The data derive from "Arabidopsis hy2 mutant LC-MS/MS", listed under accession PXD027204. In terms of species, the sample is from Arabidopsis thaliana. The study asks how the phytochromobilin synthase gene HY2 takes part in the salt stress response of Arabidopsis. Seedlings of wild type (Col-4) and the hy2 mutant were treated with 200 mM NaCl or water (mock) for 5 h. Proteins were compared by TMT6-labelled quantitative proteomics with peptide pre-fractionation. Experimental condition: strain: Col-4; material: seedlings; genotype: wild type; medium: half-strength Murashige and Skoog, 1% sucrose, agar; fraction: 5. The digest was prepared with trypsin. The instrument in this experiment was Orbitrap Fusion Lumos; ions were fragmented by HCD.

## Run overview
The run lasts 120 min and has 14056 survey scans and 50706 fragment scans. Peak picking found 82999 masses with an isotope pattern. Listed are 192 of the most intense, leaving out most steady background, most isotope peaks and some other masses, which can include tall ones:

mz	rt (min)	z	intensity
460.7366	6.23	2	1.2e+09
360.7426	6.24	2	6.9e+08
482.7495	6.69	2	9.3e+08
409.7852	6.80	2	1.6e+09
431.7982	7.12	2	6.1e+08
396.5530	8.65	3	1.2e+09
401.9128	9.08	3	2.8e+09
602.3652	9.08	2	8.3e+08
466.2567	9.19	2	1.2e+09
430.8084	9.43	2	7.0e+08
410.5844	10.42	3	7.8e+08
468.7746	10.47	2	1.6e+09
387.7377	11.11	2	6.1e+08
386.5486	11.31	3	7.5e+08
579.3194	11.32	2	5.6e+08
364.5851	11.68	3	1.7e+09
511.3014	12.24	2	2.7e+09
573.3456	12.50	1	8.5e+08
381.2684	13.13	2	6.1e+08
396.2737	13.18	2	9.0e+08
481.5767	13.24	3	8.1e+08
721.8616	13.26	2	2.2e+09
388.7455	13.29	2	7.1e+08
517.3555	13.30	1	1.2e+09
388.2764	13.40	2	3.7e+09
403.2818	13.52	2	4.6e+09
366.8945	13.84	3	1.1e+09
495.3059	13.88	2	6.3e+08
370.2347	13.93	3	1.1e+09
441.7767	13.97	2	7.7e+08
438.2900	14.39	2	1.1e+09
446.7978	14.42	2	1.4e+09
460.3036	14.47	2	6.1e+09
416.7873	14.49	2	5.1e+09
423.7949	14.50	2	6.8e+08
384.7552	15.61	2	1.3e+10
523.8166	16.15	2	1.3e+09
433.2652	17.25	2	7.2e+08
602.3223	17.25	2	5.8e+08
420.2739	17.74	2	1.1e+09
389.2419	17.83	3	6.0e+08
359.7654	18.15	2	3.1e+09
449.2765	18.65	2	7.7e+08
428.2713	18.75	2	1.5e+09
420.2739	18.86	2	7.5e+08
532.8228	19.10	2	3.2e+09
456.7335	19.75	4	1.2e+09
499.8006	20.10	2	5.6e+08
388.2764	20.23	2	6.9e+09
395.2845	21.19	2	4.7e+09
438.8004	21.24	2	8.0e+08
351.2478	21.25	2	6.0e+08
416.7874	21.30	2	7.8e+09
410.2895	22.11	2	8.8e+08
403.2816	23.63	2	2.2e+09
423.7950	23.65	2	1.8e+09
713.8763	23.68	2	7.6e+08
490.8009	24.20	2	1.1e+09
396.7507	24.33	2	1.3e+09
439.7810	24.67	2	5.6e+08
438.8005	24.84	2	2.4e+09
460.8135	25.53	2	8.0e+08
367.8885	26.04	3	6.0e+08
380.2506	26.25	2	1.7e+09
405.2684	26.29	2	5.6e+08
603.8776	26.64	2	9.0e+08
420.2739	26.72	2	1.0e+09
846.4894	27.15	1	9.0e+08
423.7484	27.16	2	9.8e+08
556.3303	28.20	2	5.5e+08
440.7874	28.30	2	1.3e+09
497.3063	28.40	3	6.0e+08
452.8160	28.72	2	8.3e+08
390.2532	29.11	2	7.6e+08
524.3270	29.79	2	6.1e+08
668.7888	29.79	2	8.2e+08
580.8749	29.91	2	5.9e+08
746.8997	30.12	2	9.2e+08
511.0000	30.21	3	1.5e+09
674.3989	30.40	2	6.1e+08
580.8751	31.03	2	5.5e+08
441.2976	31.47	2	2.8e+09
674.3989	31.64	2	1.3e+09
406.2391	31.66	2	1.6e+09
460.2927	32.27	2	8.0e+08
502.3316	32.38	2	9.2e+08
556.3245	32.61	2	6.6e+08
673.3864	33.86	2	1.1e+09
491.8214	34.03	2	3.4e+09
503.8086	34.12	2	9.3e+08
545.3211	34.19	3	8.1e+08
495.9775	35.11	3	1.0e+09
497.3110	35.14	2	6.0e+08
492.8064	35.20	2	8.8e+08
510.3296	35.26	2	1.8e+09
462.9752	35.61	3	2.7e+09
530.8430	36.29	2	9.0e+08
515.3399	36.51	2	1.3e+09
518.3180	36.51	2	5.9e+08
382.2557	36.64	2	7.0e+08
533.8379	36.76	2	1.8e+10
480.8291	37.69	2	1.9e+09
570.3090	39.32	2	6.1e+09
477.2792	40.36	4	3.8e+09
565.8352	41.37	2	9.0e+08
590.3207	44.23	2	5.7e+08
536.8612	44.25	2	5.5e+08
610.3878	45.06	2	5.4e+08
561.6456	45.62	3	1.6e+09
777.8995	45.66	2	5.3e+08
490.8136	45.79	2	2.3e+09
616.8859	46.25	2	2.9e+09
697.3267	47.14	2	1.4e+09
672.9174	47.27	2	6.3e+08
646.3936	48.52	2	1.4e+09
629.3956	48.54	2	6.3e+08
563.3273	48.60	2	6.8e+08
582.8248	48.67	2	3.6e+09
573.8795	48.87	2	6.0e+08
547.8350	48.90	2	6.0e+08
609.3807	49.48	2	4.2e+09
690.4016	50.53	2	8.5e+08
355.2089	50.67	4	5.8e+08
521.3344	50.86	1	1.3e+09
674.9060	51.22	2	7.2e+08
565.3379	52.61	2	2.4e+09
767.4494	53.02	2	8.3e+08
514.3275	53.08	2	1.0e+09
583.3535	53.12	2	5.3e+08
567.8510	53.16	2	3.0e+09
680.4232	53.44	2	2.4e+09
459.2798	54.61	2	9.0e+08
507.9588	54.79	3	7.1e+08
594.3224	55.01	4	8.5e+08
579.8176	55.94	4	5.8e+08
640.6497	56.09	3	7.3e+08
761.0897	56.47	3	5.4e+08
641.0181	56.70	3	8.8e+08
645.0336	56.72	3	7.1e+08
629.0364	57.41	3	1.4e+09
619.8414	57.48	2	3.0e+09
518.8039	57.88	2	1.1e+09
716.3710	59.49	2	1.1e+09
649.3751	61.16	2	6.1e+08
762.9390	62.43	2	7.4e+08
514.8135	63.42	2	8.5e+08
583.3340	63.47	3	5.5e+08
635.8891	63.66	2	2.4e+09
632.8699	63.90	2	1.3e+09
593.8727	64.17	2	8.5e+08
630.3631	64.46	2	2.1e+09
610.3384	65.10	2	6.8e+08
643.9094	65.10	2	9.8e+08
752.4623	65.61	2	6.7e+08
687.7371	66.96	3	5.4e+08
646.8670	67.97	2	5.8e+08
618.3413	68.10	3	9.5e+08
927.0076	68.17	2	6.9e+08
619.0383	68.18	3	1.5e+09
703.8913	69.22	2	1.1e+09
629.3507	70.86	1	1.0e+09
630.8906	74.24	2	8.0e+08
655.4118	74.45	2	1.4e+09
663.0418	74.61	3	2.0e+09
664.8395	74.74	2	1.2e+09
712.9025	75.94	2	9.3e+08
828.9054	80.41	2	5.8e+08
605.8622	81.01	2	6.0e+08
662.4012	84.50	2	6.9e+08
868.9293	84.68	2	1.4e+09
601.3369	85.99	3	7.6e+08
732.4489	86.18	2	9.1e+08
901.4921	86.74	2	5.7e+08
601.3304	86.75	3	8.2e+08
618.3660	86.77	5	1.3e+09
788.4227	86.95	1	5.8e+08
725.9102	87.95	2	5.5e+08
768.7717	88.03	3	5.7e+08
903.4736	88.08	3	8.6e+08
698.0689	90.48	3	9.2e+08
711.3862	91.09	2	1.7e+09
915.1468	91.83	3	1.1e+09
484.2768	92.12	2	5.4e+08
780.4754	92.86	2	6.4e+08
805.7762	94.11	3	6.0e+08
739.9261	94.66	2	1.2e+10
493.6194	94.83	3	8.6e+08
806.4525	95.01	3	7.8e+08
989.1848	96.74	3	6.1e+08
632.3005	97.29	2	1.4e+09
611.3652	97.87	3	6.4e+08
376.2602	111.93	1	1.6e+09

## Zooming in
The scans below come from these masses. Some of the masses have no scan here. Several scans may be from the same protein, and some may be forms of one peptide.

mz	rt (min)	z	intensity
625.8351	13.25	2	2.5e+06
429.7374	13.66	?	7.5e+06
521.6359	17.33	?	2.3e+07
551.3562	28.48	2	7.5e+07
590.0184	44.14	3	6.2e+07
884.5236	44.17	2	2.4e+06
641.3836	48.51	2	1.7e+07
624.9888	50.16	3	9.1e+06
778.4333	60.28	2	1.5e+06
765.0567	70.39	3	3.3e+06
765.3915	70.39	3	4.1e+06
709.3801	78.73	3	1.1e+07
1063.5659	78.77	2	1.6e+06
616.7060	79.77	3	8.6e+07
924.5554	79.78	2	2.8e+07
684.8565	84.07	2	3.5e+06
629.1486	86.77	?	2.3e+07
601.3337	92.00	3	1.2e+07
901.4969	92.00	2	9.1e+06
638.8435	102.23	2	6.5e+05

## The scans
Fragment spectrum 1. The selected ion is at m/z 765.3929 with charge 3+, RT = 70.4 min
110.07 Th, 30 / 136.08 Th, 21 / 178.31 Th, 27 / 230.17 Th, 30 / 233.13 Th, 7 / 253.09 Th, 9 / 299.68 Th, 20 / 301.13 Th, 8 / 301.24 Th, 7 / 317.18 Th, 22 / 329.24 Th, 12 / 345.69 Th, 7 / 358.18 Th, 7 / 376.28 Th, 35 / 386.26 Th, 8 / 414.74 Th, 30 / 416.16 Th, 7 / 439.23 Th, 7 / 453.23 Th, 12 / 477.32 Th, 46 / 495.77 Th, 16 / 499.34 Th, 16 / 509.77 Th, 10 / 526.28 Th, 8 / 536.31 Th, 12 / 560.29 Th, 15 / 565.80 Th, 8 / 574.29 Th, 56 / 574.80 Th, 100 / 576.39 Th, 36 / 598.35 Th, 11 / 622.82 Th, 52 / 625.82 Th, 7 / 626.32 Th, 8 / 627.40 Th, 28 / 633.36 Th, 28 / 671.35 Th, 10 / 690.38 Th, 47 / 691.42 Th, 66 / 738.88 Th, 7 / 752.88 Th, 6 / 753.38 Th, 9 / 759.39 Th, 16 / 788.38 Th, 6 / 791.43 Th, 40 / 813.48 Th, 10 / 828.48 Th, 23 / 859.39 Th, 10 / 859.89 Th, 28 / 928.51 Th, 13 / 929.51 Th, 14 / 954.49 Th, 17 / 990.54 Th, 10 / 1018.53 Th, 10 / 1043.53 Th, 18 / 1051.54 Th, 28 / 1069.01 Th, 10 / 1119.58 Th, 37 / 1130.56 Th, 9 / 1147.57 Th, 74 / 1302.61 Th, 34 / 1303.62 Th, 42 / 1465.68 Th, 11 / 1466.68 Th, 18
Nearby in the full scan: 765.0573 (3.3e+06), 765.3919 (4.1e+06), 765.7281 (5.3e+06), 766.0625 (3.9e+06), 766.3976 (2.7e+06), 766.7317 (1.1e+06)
Best hit: [+229.1629]-VGIQWDDGSDYHDVTK[+229.1629] picked at isotope +1, 99%
From: Jacalin-related lectin 11 (JAL11, Q5XF82)
Fragment annotation:
* 110.07 = immonium H
* 136.08 = immonium Y
* 230.17 = tag ion
* 301.24 = a1
* 329.24 = b1
* 376.28 = y1
* 386.26 = b2
* 414.74 = y5²⁺
* 416.16 = internal-DYH
* 477.32 = y2
* 499.34 = b3
* 576.39 = y3
* 625.82 = y9²⁺
* 626.32 = y9²⁺+i
* 627.40 = b4
* 691.42 = y4
* 759.39 = p-NH3³⁺
* 813.48 = b5
* 828.48 = y5
* 859.39 = b13²⁺
* 859.89 = b13²⁺+i
* 928.51 = b6
* 929.51 = b6+i
* 1043.53 = b7
* 1302.61 = b10
* 1303.62 = b10+i
* 1465.68 = b11
* 1466.68 = b11+i

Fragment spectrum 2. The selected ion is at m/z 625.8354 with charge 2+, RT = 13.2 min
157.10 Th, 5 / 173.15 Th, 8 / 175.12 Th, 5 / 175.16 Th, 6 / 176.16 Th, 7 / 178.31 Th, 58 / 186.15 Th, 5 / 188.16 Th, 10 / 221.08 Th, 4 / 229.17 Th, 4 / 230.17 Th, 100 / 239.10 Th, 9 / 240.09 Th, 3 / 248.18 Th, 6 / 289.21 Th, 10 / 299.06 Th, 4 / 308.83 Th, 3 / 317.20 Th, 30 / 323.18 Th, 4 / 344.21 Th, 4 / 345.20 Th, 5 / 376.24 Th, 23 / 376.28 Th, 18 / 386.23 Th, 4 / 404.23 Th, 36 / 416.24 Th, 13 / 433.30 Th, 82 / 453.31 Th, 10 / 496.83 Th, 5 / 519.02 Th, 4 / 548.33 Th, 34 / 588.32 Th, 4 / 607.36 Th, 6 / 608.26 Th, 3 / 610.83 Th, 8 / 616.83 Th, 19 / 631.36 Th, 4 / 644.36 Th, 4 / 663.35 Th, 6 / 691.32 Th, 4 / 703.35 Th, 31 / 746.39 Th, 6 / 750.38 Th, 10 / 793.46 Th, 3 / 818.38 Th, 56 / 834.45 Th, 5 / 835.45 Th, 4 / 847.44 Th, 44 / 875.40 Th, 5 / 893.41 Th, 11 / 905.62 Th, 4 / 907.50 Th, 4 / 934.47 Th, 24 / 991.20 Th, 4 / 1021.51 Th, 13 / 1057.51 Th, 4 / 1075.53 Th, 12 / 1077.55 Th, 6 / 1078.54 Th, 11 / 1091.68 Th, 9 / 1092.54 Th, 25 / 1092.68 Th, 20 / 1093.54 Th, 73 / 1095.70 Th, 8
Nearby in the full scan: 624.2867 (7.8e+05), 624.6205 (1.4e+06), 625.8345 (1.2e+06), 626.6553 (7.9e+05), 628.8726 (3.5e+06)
Best hit: [+229.1629]-SSPSDN[+0.9840]GK[+229.1629], 99%
From: AT5G66420 protein (At5g66420, Q9FJZ7)
Fragment annotation:
* 230.17 = tag ion
* 289.21 = a1
* 317.20 = b1
* 376.24 = a2
* 376.28 = y1
* 386.23 = b2-H2O
* 404.23 = b2
* 433.30 = y2
* 548.33 = y3
* 588.32 = b4
* 616.83 = p-H2O²⁺
* 663.35 = y4
* 703.35 = b5
* 750.38 = y5
* 818.38 = b6
* 847.44 = y6
* 875.40 = b7
* 934.47 = y7

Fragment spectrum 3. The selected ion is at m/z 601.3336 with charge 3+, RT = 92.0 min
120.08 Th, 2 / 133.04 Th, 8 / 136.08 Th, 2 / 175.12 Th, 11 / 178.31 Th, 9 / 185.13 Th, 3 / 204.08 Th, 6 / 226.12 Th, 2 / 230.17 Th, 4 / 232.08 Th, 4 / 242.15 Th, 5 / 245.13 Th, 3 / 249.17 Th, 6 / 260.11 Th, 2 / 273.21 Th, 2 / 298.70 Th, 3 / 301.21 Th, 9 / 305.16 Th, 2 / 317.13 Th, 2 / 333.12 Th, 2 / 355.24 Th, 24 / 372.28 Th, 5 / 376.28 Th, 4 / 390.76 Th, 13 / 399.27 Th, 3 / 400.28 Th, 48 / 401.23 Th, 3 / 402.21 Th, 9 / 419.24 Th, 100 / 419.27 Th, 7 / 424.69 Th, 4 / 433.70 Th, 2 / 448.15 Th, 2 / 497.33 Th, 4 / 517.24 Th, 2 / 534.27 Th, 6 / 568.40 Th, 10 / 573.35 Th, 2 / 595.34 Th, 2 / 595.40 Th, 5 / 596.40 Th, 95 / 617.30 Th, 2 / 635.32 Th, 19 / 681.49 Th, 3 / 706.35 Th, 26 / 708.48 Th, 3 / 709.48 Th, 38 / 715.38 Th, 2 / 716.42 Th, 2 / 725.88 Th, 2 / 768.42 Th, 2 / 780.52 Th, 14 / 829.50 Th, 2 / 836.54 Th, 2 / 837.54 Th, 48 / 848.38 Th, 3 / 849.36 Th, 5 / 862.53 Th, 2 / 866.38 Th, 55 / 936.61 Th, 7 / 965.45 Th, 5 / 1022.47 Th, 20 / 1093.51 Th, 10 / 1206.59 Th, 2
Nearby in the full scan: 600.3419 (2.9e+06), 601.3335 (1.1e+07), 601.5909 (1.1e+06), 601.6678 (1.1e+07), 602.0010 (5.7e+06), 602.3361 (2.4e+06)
Best hit: [+229.1629]-AVPVLAGVC[+57.0215]ATDPFR, 99%
From: AT5G66420 protein (At5g66420, Q9FJZ7)
Fragment annotation:
* 120.08 = immonium F
* 133.04 = immonium C(cam)
* 175.12 = y1
* 185.13 = internal-LA
* 204.08 = internal-C[+57.0215]A-CO
* 230.17 = tag ion
* 232.08 = internal-C[+57.0215]A
* 242.15 = internal-LAG
* 245.13 = internal-PF
* 260.11 = internal-VC[+57.0215]
* 273.21 = a1
* 301.21 = b1
* 305.16 = y2-NH3
* 317.13 = internal-GVC[+57.0215]
* 333.12 = internal-C[+57.0215]AT
* 372.28 = a2
* 400.28 = b2
* 401.23 = y3-H2O
* 402.21 = y3-NH3
* 419.24 = y3
* 424.69 = y7-H2O²⁺
* 433.70 = y7²⁺
* 448.15 = internal-C[+57.0215]ATD
* 497.33 = b3
* 517.24 = y4-NH3
* 534.27 = y4
* 568.40 = a4
* 596.40 = b4
* 617.30 = y5-H2O
* 635.32 = y5
* 681.49 = a5
* 706.35 = y6
* 709.48 = b5
* 780.52 = b6
* 837.54 = b7
* 848.38 = y7-H2O
* 849.36 = y7-NH3
* 866.38 = y7
* 936.61 = b8
* 965.45 = y8
* 1022.47 = y9
* 1093.51 = y10
* 1206.59 = y11

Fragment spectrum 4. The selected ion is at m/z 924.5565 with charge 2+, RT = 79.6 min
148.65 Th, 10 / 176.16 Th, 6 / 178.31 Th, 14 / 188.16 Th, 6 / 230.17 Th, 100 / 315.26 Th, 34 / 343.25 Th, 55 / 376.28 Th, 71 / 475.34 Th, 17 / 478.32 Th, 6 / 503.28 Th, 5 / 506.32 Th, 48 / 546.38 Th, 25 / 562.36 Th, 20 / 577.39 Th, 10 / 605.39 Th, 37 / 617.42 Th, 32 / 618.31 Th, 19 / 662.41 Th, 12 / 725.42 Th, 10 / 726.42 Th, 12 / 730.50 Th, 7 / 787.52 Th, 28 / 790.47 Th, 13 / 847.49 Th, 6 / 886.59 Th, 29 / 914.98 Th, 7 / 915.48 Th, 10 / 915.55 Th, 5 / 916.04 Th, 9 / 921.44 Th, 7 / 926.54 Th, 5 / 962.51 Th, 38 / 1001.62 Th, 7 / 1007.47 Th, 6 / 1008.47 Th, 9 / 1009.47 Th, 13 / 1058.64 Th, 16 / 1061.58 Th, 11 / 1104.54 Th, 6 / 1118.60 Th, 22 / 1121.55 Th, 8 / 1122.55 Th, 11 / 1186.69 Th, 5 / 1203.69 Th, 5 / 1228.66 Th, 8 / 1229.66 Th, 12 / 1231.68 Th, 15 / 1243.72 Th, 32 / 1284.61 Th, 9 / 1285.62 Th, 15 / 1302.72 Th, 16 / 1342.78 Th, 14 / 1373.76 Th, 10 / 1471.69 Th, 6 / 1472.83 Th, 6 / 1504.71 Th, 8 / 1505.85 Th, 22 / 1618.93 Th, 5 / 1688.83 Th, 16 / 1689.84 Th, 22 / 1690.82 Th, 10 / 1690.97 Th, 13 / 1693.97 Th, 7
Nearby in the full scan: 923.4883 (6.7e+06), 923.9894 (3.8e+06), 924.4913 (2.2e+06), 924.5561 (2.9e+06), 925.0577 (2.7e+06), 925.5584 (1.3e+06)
Best hit: [+229.1629]-IYVGQGDVGIAAVK[+229.1629], 99%
From: Jacalin-related lectin 11 (JAL11, Q5XF82)
Fragment annotation:
* 230.17 = tag ion
* 315.26 = a1
* 343.25 = b1
* 376.28 = y1
* 475.34 = y2
* 478.32 = a2
* 506.32 = b2
* 546.38 = y3
* 577.39 = a3
* 605.39 = b3
* 617.42 = y4
* 662.41 = b4
* 730.50 = y5
* 787.52 = y6
* 790.47 = b5
* 847.49 = b6
* 886.59 = y7
* 915.55 = p-H2O²⁺
* 916.04 = p-NH3²⁺
* 962.51 = b7
* 1001.62 = y8
* 1058.64 = y9
* 1061.58 = b8
* 1118.60 = b9
* 1186.69 = y10
* 1203.69 = a10
* 1231.68 = b10
* 1243.72 = y11
* 1302.72 = b11
* 1342.78 = y12
* 1373.76 = b12
* 1472.83 = b13
* 1505.85 = y13

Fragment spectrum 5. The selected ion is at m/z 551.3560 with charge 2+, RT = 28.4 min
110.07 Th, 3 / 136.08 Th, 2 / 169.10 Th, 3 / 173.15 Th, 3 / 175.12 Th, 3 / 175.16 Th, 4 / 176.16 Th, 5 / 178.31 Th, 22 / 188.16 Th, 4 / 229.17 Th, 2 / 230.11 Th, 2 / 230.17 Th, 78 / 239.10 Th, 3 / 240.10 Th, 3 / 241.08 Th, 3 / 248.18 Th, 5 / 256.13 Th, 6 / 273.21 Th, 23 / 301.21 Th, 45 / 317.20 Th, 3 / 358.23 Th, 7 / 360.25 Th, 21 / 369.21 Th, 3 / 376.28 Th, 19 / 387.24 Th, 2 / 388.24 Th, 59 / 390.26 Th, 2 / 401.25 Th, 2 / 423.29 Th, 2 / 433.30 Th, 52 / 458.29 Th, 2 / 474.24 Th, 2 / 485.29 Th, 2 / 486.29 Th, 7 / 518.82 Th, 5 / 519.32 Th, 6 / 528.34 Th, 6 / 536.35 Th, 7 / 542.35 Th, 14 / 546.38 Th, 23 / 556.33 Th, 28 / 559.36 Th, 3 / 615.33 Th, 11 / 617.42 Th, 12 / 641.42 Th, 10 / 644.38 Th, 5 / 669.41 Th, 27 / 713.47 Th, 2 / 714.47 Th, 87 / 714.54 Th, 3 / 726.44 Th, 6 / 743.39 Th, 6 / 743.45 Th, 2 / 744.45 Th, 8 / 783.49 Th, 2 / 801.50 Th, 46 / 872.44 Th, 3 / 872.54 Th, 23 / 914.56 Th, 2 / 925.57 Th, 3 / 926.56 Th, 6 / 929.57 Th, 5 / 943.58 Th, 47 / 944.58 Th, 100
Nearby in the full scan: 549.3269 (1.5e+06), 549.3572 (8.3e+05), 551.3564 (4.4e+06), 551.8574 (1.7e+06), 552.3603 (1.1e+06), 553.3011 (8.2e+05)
Best hit: [+229.1629]-ASPAIGK[+229.1629], 99%
From: Jacalin-related lectin 11 (JAL11, Q5XF82)
Fragment annotation:
* 169.10 = internal-PA
* 230.17 = tag ion
* 256.13 = internal-SPA
* 273.21 = a1
* 301.21 = b1
* 360.25 = a2
* 369.21 = internal-SPAI
* 376.28 = y1
* 388.24 = b2
* 401.25 = y6²⁺
* 433.30 = y2
* 485.29 = b3
* 528.34 = a4
* 542.35 = p-H2O²⁺
* 546.38 = y3
* 556.33 = b4
* 617.42 = y4
* 641.42 = a5
* 669.41 = b5
* 714.47 = y5
* 726.44 = b6
* 783.49 = y6-H2O
* 801.50 = y6

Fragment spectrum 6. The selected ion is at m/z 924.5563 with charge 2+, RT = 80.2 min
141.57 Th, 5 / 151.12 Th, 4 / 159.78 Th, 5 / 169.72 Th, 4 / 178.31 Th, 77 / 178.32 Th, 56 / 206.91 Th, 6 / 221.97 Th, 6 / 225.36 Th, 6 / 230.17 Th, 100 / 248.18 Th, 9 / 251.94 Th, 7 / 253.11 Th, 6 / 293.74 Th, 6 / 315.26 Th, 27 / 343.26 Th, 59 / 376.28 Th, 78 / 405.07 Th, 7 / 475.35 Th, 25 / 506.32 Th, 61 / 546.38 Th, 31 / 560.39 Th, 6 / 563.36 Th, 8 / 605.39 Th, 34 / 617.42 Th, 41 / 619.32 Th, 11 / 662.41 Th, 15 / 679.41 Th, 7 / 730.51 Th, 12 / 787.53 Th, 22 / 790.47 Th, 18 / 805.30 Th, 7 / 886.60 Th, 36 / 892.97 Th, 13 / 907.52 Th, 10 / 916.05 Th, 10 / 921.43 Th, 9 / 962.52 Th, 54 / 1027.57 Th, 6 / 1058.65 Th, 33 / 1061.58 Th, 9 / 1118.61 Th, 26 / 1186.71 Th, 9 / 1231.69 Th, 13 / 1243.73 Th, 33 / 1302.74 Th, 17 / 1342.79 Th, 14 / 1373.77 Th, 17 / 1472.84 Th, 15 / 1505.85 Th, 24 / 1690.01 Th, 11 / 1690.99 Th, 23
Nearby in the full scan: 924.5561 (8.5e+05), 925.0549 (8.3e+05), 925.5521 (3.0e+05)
The same precursor as scan 4. Shared peaks include scan 4's y5, y6, y7, y9, y10, y11, y12 and y13.
Best hit: [+229.1629]-IYVGQGDVGIAAVK[+229.1629], 99%
From: Jacalin-related lectin 11 (JAL11, Q5XF82)
Fragment annotation:
* 230.17 = tag ion
* 315.26 = a1
* 343.26 = b1
* 376.28 = y1
* 475.35 = y2
* 506.32 = b2
* 546.38 = y3
* 605.39 = b3
* 617.42 = y4
* 662.41 = b4
* 730.51 = y5
* 787.53 = y6
* 790.47 = b5
* 886.60 = y7
* 962.52 = b7
* 1058.65 = y9
* 1061.58 = b8
* 1118.61 = b9
* 1186.71 = y10
* 1231.69 = b10
* 1243.73 = y11
* 1302.74 = b11
* 1342.79 = y12
* 1373.77 = b12
* 1472.84 = b13
* 1505.85 = y13

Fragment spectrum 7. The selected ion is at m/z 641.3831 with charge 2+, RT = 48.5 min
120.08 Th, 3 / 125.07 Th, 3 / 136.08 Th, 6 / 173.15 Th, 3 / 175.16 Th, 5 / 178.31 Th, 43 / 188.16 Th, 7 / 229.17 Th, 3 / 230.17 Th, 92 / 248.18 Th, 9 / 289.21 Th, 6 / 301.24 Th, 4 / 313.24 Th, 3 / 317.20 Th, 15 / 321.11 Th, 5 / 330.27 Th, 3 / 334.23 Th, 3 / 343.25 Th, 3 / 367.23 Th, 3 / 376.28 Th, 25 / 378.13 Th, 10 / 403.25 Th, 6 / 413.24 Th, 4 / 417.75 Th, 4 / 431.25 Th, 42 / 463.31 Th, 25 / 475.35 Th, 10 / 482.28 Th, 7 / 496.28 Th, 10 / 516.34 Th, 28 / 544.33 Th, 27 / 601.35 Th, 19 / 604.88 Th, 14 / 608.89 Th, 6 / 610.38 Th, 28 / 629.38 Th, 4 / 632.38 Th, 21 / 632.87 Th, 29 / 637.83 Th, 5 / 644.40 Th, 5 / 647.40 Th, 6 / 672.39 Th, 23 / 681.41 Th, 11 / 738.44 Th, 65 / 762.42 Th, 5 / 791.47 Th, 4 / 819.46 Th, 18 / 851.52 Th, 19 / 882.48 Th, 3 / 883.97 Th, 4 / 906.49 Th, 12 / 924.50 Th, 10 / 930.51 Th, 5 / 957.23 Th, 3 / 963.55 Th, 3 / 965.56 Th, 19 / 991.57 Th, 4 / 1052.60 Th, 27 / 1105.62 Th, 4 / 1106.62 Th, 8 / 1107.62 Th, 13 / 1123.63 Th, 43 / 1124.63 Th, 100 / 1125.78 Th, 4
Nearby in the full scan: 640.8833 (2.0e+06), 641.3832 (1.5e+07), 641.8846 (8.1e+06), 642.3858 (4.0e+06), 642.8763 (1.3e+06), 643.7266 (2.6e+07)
Best hit: [+229.1629]-SNIGAFSK[+229.1629], 65%; or [+229.1629]-SNLGAFSK[+229.1629], 35%
From: AT5G66420 protein (At5g66420, Q9FJZ7)
Fragment annotation under the best match:
* 120.08 = immonium F
* 230.17 = tag ion
* 289.21 = a1
* 317.20 = b1
* 376.28 = y1
* 403.25 = a2
* 413.24 = b2-H2O
* 417.75 = y6-NH3²⁺
* 431.25 = b2
* 463.31 = y2
* 516.34 = a3
* 544.33 = b3
* 601.35 = b4
* 610.38 = y3
* 632.38 = p-H2O²⁺
* 632.87 = p-NH3²⁺
* 644.40 = a5
* 672.39 = b5
* 681.41 = y4
* 738.44 = y5
* 791.47 = a6
* 819.46 = b6
* 851.52 = y6
* 906.49 = b7
* 965.56 = y7

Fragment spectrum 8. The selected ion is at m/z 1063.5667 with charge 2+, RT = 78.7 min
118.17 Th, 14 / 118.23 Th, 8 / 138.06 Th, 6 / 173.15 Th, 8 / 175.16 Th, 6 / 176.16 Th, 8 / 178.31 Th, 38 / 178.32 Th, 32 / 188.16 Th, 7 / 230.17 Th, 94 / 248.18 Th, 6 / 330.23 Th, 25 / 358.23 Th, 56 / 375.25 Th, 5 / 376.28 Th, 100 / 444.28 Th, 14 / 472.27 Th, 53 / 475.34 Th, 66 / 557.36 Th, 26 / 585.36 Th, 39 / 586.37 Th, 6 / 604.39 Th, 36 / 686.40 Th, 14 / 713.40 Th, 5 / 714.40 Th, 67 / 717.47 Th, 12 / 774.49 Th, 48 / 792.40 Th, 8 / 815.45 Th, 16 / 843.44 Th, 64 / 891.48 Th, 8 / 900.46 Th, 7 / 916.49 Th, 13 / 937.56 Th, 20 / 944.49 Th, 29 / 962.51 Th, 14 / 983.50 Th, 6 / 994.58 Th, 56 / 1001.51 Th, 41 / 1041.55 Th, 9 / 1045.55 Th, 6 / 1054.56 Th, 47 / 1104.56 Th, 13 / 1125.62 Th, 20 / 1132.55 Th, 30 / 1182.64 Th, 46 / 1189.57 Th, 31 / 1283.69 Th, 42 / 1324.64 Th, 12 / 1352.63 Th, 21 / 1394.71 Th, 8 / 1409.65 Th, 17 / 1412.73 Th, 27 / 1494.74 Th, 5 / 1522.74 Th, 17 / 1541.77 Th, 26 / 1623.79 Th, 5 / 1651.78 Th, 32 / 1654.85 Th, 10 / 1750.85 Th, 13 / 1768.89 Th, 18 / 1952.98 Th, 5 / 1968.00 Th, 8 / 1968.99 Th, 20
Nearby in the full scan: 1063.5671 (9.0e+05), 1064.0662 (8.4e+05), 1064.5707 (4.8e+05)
Best hit: [+229.1629]-QNLEETGMGYGLEVK[+229.1629], 99%
From: AT5G66420 protein (At5g66420, Q9FJZ7)
Fragment annotation:
* 230.17 = tag ion
* 330.23 = a1
* 358.23 = b1
* 376.28 = y1
* 444.28 = a2
* 472.27 = b2
* 475.34 = y2
* 557.36 = a3
* 585.36 = b3
* 586.37 = y3-H2O
* 604.39 = y3
* 686.40 = a4
* 714.40 = b4
* 717.47 = y4
* 774.49 = y5
* 815.45 = a5
* 843.44 = b5
* 916.49 = a6
* 937.56 = y6
* 944.49 = b6
* 983.50 = b7-H2O
* 994.58 = y7
* 1001.51 = b7
* 1054.56 = p-H2O²⁺
* 1104.56 = a8
* 1125.62 = y8
* 1132.55 = b8
* 1182.64 = y9
* 1189.57 = b9
* 1283.69 = y10
* 1324.64 = a10
* 1352.63 = b10
* 1394.71 = y11-H2O
* 1409.65 = b11
* 1412.73 = y11
* 1494.74 = a12
* 1522.74 = b12
* 1541.77 = y12
* 1623.79 = a13
* 1651.78 = b13
* 1654.85 = y13
* 1750.85 = b14
* 1768.89 = y14

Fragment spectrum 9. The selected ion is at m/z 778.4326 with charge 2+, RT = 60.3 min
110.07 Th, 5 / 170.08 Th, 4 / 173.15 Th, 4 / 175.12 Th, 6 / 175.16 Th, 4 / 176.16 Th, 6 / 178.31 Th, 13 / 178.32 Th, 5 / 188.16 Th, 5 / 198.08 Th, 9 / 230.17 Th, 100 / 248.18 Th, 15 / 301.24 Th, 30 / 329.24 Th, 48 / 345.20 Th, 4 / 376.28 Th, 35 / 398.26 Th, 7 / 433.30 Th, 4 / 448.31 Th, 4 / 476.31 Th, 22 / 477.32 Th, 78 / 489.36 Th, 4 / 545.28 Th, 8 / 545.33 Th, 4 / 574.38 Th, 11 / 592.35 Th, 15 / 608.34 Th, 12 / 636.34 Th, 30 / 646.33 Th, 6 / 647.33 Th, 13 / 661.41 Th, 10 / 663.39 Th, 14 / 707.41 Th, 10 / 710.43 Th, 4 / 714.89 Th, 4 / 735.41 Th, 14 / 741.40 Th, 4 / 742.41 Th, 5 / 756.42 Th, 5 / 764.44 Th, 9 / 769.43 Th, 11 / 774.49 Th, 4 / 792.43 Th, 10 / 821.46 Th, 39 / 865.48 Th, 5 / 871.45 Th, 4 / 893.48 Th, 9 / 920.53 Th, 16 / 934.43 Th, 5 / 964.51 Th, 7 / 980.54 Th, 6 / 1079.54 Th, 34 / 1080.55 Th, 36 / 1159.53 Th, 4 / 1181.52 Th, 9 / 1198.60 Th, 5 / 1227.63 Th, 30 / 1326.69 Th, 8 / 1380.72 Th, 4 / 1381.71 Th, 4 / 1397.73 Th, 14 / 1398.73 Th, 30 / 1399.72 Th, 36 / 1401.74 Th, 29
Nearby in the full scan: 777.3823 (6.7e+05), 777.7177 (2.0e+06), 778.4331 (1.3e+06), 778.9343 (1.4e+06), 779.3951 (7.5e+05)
Best hit: [+229.1629]-VFC[+57.0215]VGTADTK[+229.1629], 99%
From: AT5G66420 protein (At5g66420, Q9FJZ7)
Fragment annotation:
* 230.17 = tag ion
* 301.24 = a1
* 329.24 = b1
* 376.28 = y1
* 448.31 = a2
* 476.31 = b2
* 477.32 = y2
* 592.35 = y3
* 608.34 = a3
* 636.34 = b3
* 663.39 = y4
* 707.41 = a4
* 735.41 = b4
* 764.44 = y5
* 769.43 = p-H2O²⁺
* 792.43 = b5
* 821.46 = y6
* 865.48 = a6
* 893.48 = b6
* 920.53 = y7
* 964.51 = b7
* 1079.54 = b8
* 1080.55 = y8
* 1227.63 = y9

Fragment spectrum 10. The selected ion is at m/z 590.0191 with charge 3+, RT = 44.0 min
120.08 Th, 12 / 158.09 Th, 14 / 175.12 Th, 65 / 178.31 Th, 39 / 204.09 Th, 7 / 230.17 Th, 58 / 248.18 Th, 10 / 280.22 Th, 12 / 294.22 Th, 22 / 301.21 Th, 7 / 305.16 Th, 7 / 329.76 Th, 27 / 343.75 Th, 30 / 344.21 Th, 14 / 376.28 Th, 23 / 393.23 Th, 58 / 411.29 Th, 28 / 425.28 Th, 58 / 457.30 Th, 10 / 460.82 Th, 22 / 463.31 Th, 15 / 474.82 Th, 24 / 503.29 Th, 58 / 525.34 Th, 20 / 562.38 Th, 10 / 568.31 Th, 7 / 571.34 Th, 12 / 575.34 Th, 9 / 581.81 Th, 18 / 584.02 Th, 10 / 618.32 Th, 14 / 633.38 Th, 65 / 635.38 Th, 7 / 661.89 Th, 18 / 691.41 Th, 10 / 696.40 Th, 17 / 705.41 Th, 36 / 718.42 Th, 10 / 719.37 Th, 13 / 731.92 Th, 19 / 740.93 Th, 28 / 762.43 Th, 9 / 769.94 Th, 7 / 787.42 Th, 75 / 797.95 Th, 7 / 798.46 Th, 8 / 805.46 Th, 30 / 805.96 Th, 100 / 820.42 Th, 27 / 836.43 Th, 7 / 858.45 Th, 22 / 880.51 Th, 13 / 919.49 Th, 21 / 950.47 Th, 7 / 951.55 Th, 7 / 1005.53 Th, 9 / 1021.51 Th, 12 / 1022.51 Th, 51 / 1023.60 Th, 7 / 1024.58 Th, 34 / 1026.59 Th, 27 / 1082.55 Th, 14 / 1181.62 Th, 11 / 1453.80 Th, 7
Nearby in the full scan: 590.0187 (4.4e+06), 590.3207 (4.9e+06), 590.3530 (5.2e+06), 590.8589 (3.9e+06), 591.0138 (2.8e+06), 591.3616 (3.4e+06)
Best hit: [+229.1629]-K[+229.1629]VYVTTDGSAIR, 99%
From: Jacalin-related lectin 11 (JAL11, Q5XF82)
Fragment annotation:
* 158.09 = y1-NH3
* 175.12 = y1
* 230.17 = tag ion
* 294.22 = b1²⁺
* 343.75 = b2²⁺
* 425.28 = b3²⁺
* 474.82 = b4²⁺
* 503.29 = y5
* 525.34 = b5²⁺
* 584.02 = p-H2O³⁺
* 618.32 = y6
* 633.38 = b7²⁺
* 661.89 = b8²⁺
* 696.40 = b9-H2O²⁺
* 705.41 = b9²⁺
* 719.37 = y7
* 731.92 = b10-H2O²⁺
* 740.93 = b10²⁺
* 820.42 = y8
* 919.49 = y9
* 1082.55 = y10
* 1181.62 = y11
Probably mixed in: [+229.1629]-NLNTDAFR, 2+, precursor 590.32. Ions: y3 393.23, b2 457.30, b3 571.34, b5 787.42, y7 836.43, b6 858.45

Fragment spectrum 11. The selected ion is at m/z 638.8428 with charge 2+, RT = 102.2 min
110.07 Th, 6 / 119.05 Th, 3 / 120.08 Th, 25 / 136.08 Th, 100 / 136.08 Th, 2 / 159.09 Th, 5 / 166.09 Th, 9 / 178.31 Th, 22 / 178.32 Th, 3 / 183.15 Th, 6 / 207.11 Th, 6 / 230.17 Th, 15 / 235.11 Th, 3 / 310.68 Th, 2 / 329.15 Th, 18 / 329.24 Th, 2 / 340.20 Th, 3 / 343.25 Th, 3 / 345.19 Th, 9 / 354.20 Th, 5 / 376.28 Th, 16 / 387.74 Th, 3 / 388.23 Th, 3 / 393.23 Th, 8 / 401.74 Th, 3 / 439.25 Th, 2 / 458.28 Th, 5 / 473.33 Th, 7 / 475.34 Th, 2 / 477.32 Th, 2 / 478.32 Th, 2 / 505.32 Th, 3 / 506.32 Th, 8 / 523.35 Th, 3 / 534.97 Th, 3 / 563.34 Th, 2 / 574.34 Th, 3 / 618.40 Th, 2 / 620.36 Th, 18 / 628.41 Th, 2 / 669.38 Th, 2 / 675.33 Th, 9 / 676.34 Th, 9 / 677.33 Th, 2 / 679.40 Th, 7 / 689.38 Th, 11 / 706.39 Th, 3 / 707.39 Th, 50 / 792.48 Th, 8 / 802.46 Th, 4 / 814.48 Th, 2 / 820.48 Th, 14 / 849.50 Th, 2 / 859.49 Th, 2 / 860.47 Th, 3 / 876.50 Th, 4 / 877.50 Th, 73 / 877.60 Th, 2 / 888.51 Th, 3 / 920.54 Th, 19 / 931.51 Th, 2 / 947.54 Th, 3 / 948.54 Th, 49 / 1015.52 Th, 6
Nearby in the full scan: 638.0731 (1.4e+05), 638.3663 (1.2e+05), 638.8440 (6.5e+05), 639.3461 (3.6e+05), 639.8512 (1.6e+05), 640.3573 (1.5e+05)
Best hit: [+229.1629]-YLNSIGAYF, 70%; or [+229.1629]-YLNSLGAYF, 25%
From: Jacalin-related lectin 11 (JAL11, Q5XF82) (or a close relative)
Fragment annotation under the best match:
* 120.08 = immonium F
* 136.08 = immonium Y
* 166.09 = y1
* 207.11 = internal-AY-CO
* 230.17 = tag ion
* 235.11 = internal-AY
* 329.15 = y2
* 393.23 = b1
* 478.32 = a2
* 506.32 = b2
* 620.36 = b3
* 679.40 = a4
* 689.38 = b4-H2O
* 707.39 = b4
* 792.48 = a5
* 802.46 = b5-H2O
* 820.48 = b5
* 849.50 = a6
* 859.49 = b6-H2O
* 860.47 = b6-NH3
* 877.50 = b6
* 920.54 = a7
* 931.51 = b7-NH3
* 948.54 = b7

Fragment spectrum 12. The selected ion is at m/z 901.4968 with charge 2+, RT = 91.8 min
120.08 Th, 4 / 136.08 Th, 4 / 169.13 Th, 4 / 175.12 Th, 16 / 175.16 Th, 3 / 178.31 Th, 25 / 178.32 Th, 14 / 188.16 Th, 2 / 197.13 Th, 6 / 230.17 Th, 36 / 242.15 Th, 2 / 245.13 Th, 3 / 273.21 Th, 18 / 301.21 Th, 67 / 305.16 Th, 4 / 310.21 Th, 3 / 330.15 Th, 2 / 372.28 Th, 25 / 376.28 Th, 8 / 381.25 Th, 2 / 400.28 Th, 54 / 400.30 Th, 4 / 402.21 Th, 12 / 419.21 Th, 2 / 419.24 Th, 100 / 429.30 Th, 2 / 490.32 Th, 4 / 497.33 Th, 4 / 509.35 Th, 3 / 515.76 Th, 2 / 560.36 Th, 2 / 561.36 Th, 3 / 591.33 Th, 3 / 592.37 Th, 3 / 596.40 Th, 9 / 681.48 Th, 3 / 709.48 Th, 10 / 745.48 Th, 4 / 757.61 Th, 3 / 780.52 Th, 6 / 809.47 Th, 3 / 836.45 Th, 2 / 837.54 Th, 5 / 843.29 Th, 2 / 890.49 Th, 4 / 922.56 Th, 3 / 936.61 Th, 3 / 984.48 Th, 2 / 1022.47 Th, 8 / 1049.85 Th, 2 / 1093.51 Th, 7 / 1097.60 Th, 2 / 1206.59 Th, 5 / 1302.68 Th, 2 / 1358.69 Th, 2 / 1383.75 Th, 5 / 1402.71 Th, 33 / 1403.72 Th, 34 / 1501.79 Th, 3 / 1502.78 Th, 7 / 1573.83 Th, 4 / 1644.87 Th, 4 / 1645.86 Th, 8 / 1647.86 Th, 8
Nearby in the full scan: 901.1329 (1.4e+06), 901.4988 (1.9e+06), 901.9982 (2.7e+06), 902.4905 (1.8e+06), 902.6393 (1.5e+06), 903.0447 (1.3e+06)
Same neutral mass as scan 3, at another charge and at about the same time. The peaks in common include scan 3's b6, b7, b8, y1, y3, y9, y10 and y11.
Best hit: [+229.1629]-AVPVLAGVC[+57.0215]ATDPFR, 99%
From: AT5G66420 protein (At5g66420, Q9FJZ7)
Fragment annotation:
* 120.08 = immonium F
* 169.13 = internal-VP-CO
* 175.12 = y1
* 197.13 = internal-VP
* 230.17 = tag ion
* 242.15 = internal-LAG
* 245.13 = internal-PF
* 273.21 = a1
* 301.21 = b1
* 305.16 = y2-NH3
* 310.21 = internal-PVL
* 372.28 = a2
* 381.25 = internal-PVLA
* 400.28 = b2
* 402.21 = y3-NH3
* 419.24 = y3
* 497.33 = b3
* 596.40 = b4
* 681.48 = a5
* 709.48 = b5
* 780.52 = b6
* 837.54 = b7
* 936.61 = b8
* 1022.47 = y9
* 1093.51 = y10
* 1206.59 = y11
* 1383.75 = b12
* 1402.71 = y13
* 1403.72 = y13+i
* 1501.79 = y14

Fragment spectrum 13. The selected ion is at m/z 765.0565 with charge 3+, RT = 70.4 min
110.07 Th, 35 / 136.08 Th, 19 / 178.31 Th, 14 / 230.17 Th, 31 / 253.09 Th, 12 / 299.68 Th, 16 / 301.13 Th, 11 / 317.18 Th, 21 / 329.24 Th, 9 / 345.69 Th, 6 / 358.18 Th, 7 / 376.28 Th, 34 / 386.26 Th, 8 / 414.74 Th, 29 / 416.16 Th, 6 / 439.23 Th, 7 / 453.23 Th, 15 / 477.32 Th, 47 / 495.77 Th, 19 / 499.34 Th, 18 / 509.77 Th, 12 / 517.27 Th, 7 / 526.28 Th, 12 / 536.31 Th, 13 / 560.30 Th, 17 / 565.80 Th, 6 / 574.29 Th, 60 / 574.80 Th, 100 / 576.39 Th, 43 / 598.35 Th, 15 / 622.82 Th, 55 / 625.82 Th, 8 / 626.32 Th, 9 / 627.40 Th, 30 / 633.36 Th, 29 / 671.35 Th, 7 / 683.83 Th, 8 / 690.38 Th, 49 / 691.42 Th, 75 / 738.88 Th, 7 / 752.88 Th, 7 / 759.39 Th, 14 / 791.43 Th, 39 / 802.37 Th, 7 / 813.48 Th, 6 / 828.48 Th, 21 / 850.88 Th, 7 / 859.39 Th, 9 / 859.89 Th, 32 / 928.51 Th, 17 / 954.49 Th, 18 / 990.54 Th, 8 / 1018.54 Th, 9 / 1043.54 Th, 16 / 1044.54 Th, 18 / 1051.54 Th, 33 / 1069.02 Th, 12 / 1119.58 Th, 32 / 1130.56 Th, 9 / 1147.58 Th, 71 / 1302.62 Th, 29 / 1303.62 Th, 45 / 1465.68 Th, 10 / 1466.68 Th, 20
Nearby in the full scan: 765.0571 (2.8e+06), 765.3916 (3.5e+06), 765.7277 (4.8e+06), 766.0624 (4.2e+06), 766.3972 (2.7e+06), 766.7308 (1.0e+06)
Best hit: [+229.1629]-VGIQWDDGSDYHDVTK[+229.1629], 99%
From: Jacalin-related lectin 11 (JAL11, Q5XF82)
Fragment annotation:
* 110.07 = immonium H
* 136.08 = immonium Y
* 230.17 = tag ion
* 329.24 = b1
* 376.28 = y1
* 386.26 = b2
* 414.74 = y5²⁺
* 416.16 = internal-DYH
* 477.32 = y2
* 499.34 = b3
* 576.39 = y3
* 625.82 = y9²⁺
* 626.32 = y9²⁺+i
* 627.40 = b4
* 691.42 = y4
* 759.39 = p-NH3³⁺
* 813.48 = b5
* 828.48 = y5
* 859.39 = b13²⁺
* 928.51 = b6
* 1043.54 = b7
* 1044.54 = b7+i
* 1302.62 = b10
* 1303.62 = b10+i
* 1465.68 = b11

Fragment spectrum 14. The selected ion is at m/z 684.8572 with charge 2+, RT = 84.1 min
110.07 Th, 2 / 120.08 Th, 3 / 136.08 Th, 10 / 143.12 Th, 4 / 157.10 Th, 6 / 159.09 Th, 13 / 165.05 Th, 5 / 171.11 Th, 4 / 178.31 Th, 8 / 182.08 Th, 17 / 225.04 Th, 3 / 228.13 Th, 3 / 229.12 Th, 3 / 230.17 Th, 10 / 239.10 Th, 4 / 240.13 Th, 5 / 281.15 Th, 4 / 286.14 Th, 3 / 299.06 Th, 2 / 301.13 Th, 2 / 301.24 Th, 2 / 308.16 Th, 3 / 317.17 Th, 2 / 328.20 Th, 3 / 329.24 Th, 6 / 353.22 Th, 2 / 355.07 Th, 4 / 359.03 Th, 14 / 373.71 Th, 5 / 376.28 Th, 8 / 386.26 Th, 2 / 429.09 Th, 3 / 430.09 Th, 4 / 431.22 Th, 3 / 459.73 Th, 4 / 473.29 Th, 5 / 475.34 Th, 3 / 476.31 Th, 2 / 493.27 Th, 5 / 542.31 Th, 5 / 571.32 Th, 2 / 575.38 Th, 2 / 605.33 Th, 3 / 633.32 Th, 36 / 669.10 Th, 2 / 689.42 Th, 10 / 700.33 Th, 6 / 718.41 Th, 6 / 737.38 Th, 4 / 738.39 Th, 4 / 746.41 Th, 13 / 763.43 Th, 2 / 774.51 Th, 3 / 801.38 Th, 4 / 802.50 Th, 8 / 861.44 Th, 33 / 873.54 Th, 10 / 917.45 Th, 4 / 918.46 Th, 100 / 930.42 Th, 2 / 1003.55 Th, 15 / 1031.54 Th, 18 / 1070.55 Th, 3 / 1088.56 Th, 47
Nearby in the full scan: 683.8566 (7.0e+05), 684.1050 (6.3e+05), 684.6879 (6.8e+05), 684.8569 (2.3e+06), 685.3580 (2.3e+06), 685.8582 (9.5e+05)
Best hit: [+229.1629]-VGSC[+57.0215]IDGIGVY, 99%
From: Jacalin-related lectin 11 (JAL11, Q5XF82)
Fragment annotation:
* 136.08 = immonium Y
* 143.12 = internal-GI-CO
* 157.10 = internal-GV
* 171.11 = internal-GI
* 182.08 = y1
* 228.13 = internal-GIG
* 229.12 = internal-ID
* 230.17 = tag ion
* 281.15 = y2
* 286.14 = internal-IDG
* 301.24 = a1
* 329.24 = b1
* 386.26 = b2
* 473.29 = b3
* 605.33 = a4
* 633.32 = b4
* 718.41 = a5
* 746.41 = b5
* 861.44 = b6
* 918.46 = b7
* 1003.55 = a8
* 1031.54 = b8
* 1070.55 = b9-H2O
* 1088.56 = b9

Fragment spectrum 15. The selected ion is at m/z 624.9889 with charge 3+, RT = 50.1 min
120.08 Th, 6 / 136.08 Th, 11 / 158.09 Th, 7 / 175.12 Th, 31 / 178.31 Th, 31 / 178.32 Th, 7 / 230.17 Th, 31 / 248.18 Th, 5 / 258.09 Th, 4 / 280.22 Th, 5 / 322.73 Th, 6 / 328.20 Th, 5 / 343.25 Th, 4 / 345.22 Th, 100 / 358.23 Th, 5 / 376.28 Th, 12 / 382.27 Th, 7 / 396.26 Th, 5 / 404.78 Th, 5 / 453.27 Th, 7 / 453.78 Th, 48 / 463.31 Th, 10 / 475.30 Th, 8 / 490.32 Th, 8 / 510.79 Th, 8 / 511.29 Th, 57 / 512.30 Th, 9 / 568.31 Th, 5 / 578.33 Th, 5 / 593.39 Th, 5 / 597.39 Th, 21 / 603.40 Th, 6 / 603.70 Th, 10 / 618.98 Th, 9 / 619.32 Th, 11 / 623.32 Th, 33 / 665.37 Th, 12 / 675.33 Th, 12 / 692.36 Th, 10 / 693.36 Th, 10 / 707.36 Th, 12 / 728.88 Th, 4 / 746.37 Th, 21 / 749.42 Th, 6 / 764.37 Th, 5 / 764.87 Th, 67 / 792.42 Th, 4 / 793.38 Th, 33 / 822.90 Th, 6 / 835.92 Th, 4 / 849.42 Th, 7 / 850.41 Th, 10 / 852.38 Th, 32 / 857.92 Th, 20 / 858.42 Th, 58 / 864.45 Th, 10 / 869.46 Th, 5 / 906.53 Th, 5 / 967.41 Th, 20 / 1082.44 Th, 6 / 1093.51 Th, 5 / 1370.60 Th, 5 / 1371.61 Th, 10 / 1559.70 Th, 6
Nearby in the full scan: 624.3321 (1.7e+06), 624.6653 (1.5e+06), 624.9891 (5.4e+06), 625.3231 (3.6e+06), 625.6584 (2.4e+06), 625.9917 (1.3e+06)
Best hit: [+229.1629]-K[+229.1629]GFDDGGDYDGIR, 99%
From: Jacalin-related lectin 11 (JAL11, Q5XF82)
Fragment annotation:
* 120.08 = immonium F
* 136.08 = immonium Y
* 158.09 = y1-NH3
* 175.12 = y1
* 230.17 = tag ion
* 322.73 = b2²⁺
* 328.20 = y3-NH3
* 345.22 = y3
* 396.26 = b3²⁺
* 453.78 = b4²⁺
* 511.29 = b5²⁺
* 568.31 = b7²⁺
* 618.98 = p-H2O³⁺
* 619.32 = p-H2O³⁺+i
* 623.32 = y5
* 707.36 = b9²⁺
* 764.87 = b10²⁺
* 793.38 = b11²⁺
* 852.38 = y8
* 967.41 = y9
* 1082.44 = y10

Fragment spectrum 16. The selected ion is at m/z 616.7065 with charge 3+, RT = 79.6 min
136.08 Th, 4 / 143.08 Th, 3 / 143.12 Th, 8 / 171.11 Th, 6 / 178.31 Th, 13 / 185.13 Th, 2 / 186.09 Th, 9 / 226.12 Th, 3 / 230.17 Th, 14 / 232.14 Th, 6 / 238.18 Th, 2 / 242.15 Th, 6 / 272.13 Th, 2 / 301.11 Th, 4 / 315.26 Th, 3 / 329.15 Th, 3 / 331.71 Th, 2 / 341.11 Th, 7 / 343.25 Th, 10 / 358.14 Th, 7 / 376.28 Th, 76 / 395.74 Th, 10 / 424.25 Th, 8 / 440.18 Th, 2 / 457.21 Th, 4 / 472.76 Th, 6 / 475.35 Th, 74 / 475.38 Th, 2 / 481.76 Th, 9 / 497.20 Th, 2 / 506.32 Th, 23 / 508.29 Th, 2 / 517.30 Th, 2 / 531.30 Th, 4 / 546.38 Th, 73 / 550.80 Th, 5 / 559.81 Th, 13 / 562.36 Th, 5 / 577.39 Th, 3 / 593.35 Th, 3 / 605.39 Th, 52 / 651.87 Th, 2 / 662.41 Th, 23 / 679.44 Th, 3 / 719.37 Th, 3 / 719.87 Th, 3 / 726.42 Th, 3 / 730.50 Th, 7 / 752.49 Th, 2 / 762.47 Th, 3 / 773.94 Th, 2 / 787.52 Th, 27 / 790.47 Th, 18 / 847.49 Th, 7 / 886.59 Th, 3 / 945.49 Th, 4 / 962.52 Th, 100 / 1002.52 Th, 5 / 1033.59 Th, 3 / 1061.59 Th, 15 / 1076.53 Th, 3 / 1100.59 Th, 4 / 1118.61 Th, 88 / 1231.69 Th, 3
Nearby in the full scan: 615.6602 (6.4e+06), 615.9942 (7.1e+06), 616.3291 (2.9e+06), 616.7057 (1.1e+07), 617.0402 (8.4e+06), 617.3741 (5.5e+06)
The same neutral mass as scan 6, at another charge. The peaks in common include that scan's b9, b10, y1, y2, y3, y5, y6 and y7.
Best hit: [+229.1629]-IYVGQGDVGIAAVK[+229.1629], 99%
From: Jacalin-related lectin 11 (JAL11, Q5XF82)
Fragment annotation:
* 136.08 = immonium Y
* 143.08 = internal-AA
* 143.12 = internal-GI-CO
* 171.11 = internal-GI
* 185.13 = internal-IA
* 186.09 = internal-GQ
* 230.17 = tag ion
* 238.18 = y2²⁺
* 242.15 = internal-GIA
* 272.13 = internal-GDV
* 301.11 = internal-QGD
* 315.26 = a1
* 329.15 = internal-GDVG
* 343.25 = b1
* 358.14 = internal-GQGD
* 376.28 = y1
* 475.35 = y2
* 506.32 = b2
* 546.38 = y3
* 577.39 = a3
* 605.39 = b3
* 662.41 = b4
* 730.50 = y5
* 762.47 = a5
* 787.52 = y6
* 790.47 = b5
* 847.49 = b6
* 886.59 = y7
* 945.49 = b7-NH3
* 962.52 = b7
* 1033.59 = a8
* 1061.59 = b8
* 1100.59 = b9-H2O
* 1118.61 = b9
* 1231.69 = b10

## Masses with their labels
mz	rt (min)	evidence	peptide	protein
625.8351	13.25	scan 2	[+229.1629]-SSPSDN[+0.9840]GK[+229.1629]	AT5G66420 protein (Q9FJZ7)
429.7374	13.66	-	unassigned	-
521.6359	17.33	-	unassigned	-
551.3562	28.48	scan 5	[+229.1629]-ASPAIGK[+229.1629]	JAL11
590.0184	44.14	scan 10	[+229.1629]-K[+229.1629]VYVTTDGSAIR	JAL11
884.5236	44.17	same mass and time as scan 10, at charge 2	[+229.1629]-K[+229.1629]VYVTTDGSAIR	JAL11
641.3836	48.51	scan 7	[+229.1629]-SNIGAFSK[+229.1629] (I or L uncertain)	AT5G66420 protein (Q9FJZ7)
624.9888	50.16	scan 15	[+229.1629]-K[+229.1629]GFDDGGDYDGIR	JAL11
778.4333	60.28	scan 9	[+229.1629]-VFC[+57.0215]VGTADTK[+229.1629]	AT5G66420 protein (Q9FJZ7)
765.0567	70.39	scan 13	[+229.1629]-VGIQWDDGSDYHDVTK[+229.1629]	JAL11
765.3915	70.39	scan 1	[+229.1629]-VGIQWDDGSDYHDVTK[+229.1629] picked at isotope +1	JAL11
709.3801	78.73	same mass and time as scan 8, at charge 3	[+229.1629]-QNLEETGMGYGLEVK[+229.1629]	AT5G66420 protein (Q9FJZ7)
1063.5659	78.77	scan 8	[+229.1629]-QNLEETGMGYGLEVK[+229.1629]	AT5G66420 protein (Q9FJZ7)
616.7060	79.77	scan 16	[+229.1629]-IYVGQGDVGIAAVK[+229.1629]	JAL11
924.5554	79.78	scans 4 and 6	[+229.1629]-IYVGQGDVGIAAVK[+229.1629]	JAL11
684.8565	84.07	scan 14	[+229.1629]-VGSC[+57.0215]IDGIGVY	JAL11
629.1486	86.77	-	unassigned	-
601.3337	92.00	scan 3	[+229.1629]-AVPVLAGVC[+57.0215]ATDPFR	AT5G66420 protein (Q9FJZ7)
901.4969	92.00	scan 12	[+229.1629]-AVPVLAGVC[+57.0215]ATDPFR	AT5G66420 protein (Q9FJZ7)
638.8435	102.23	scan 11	[+229.1629]-YLNSIGAYF (I or L uncertain)	JAL11 (or a close relative)

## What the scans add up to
- Scans 1, 4, 5, 6, 10, 11, 13, 14, 15 and 16: 7 peptides of Jacalin-related lectin 11 (JAL11, Q5XF82). These scans cover residues 12-27, 133-141, 159-183, 249-255, 277-287 and 323-336 of its 444 residues. 1 of the peptides could also come from a close relative.
- Scans 2, 3, 7, 8, 9 and 12: 5 peptides of AT5G66420 protein (At5g66420, Q9FJZ7). These scans cover residues 8-17, 30-37, 205-212, 563-577 and 609-623 of its 754 residues.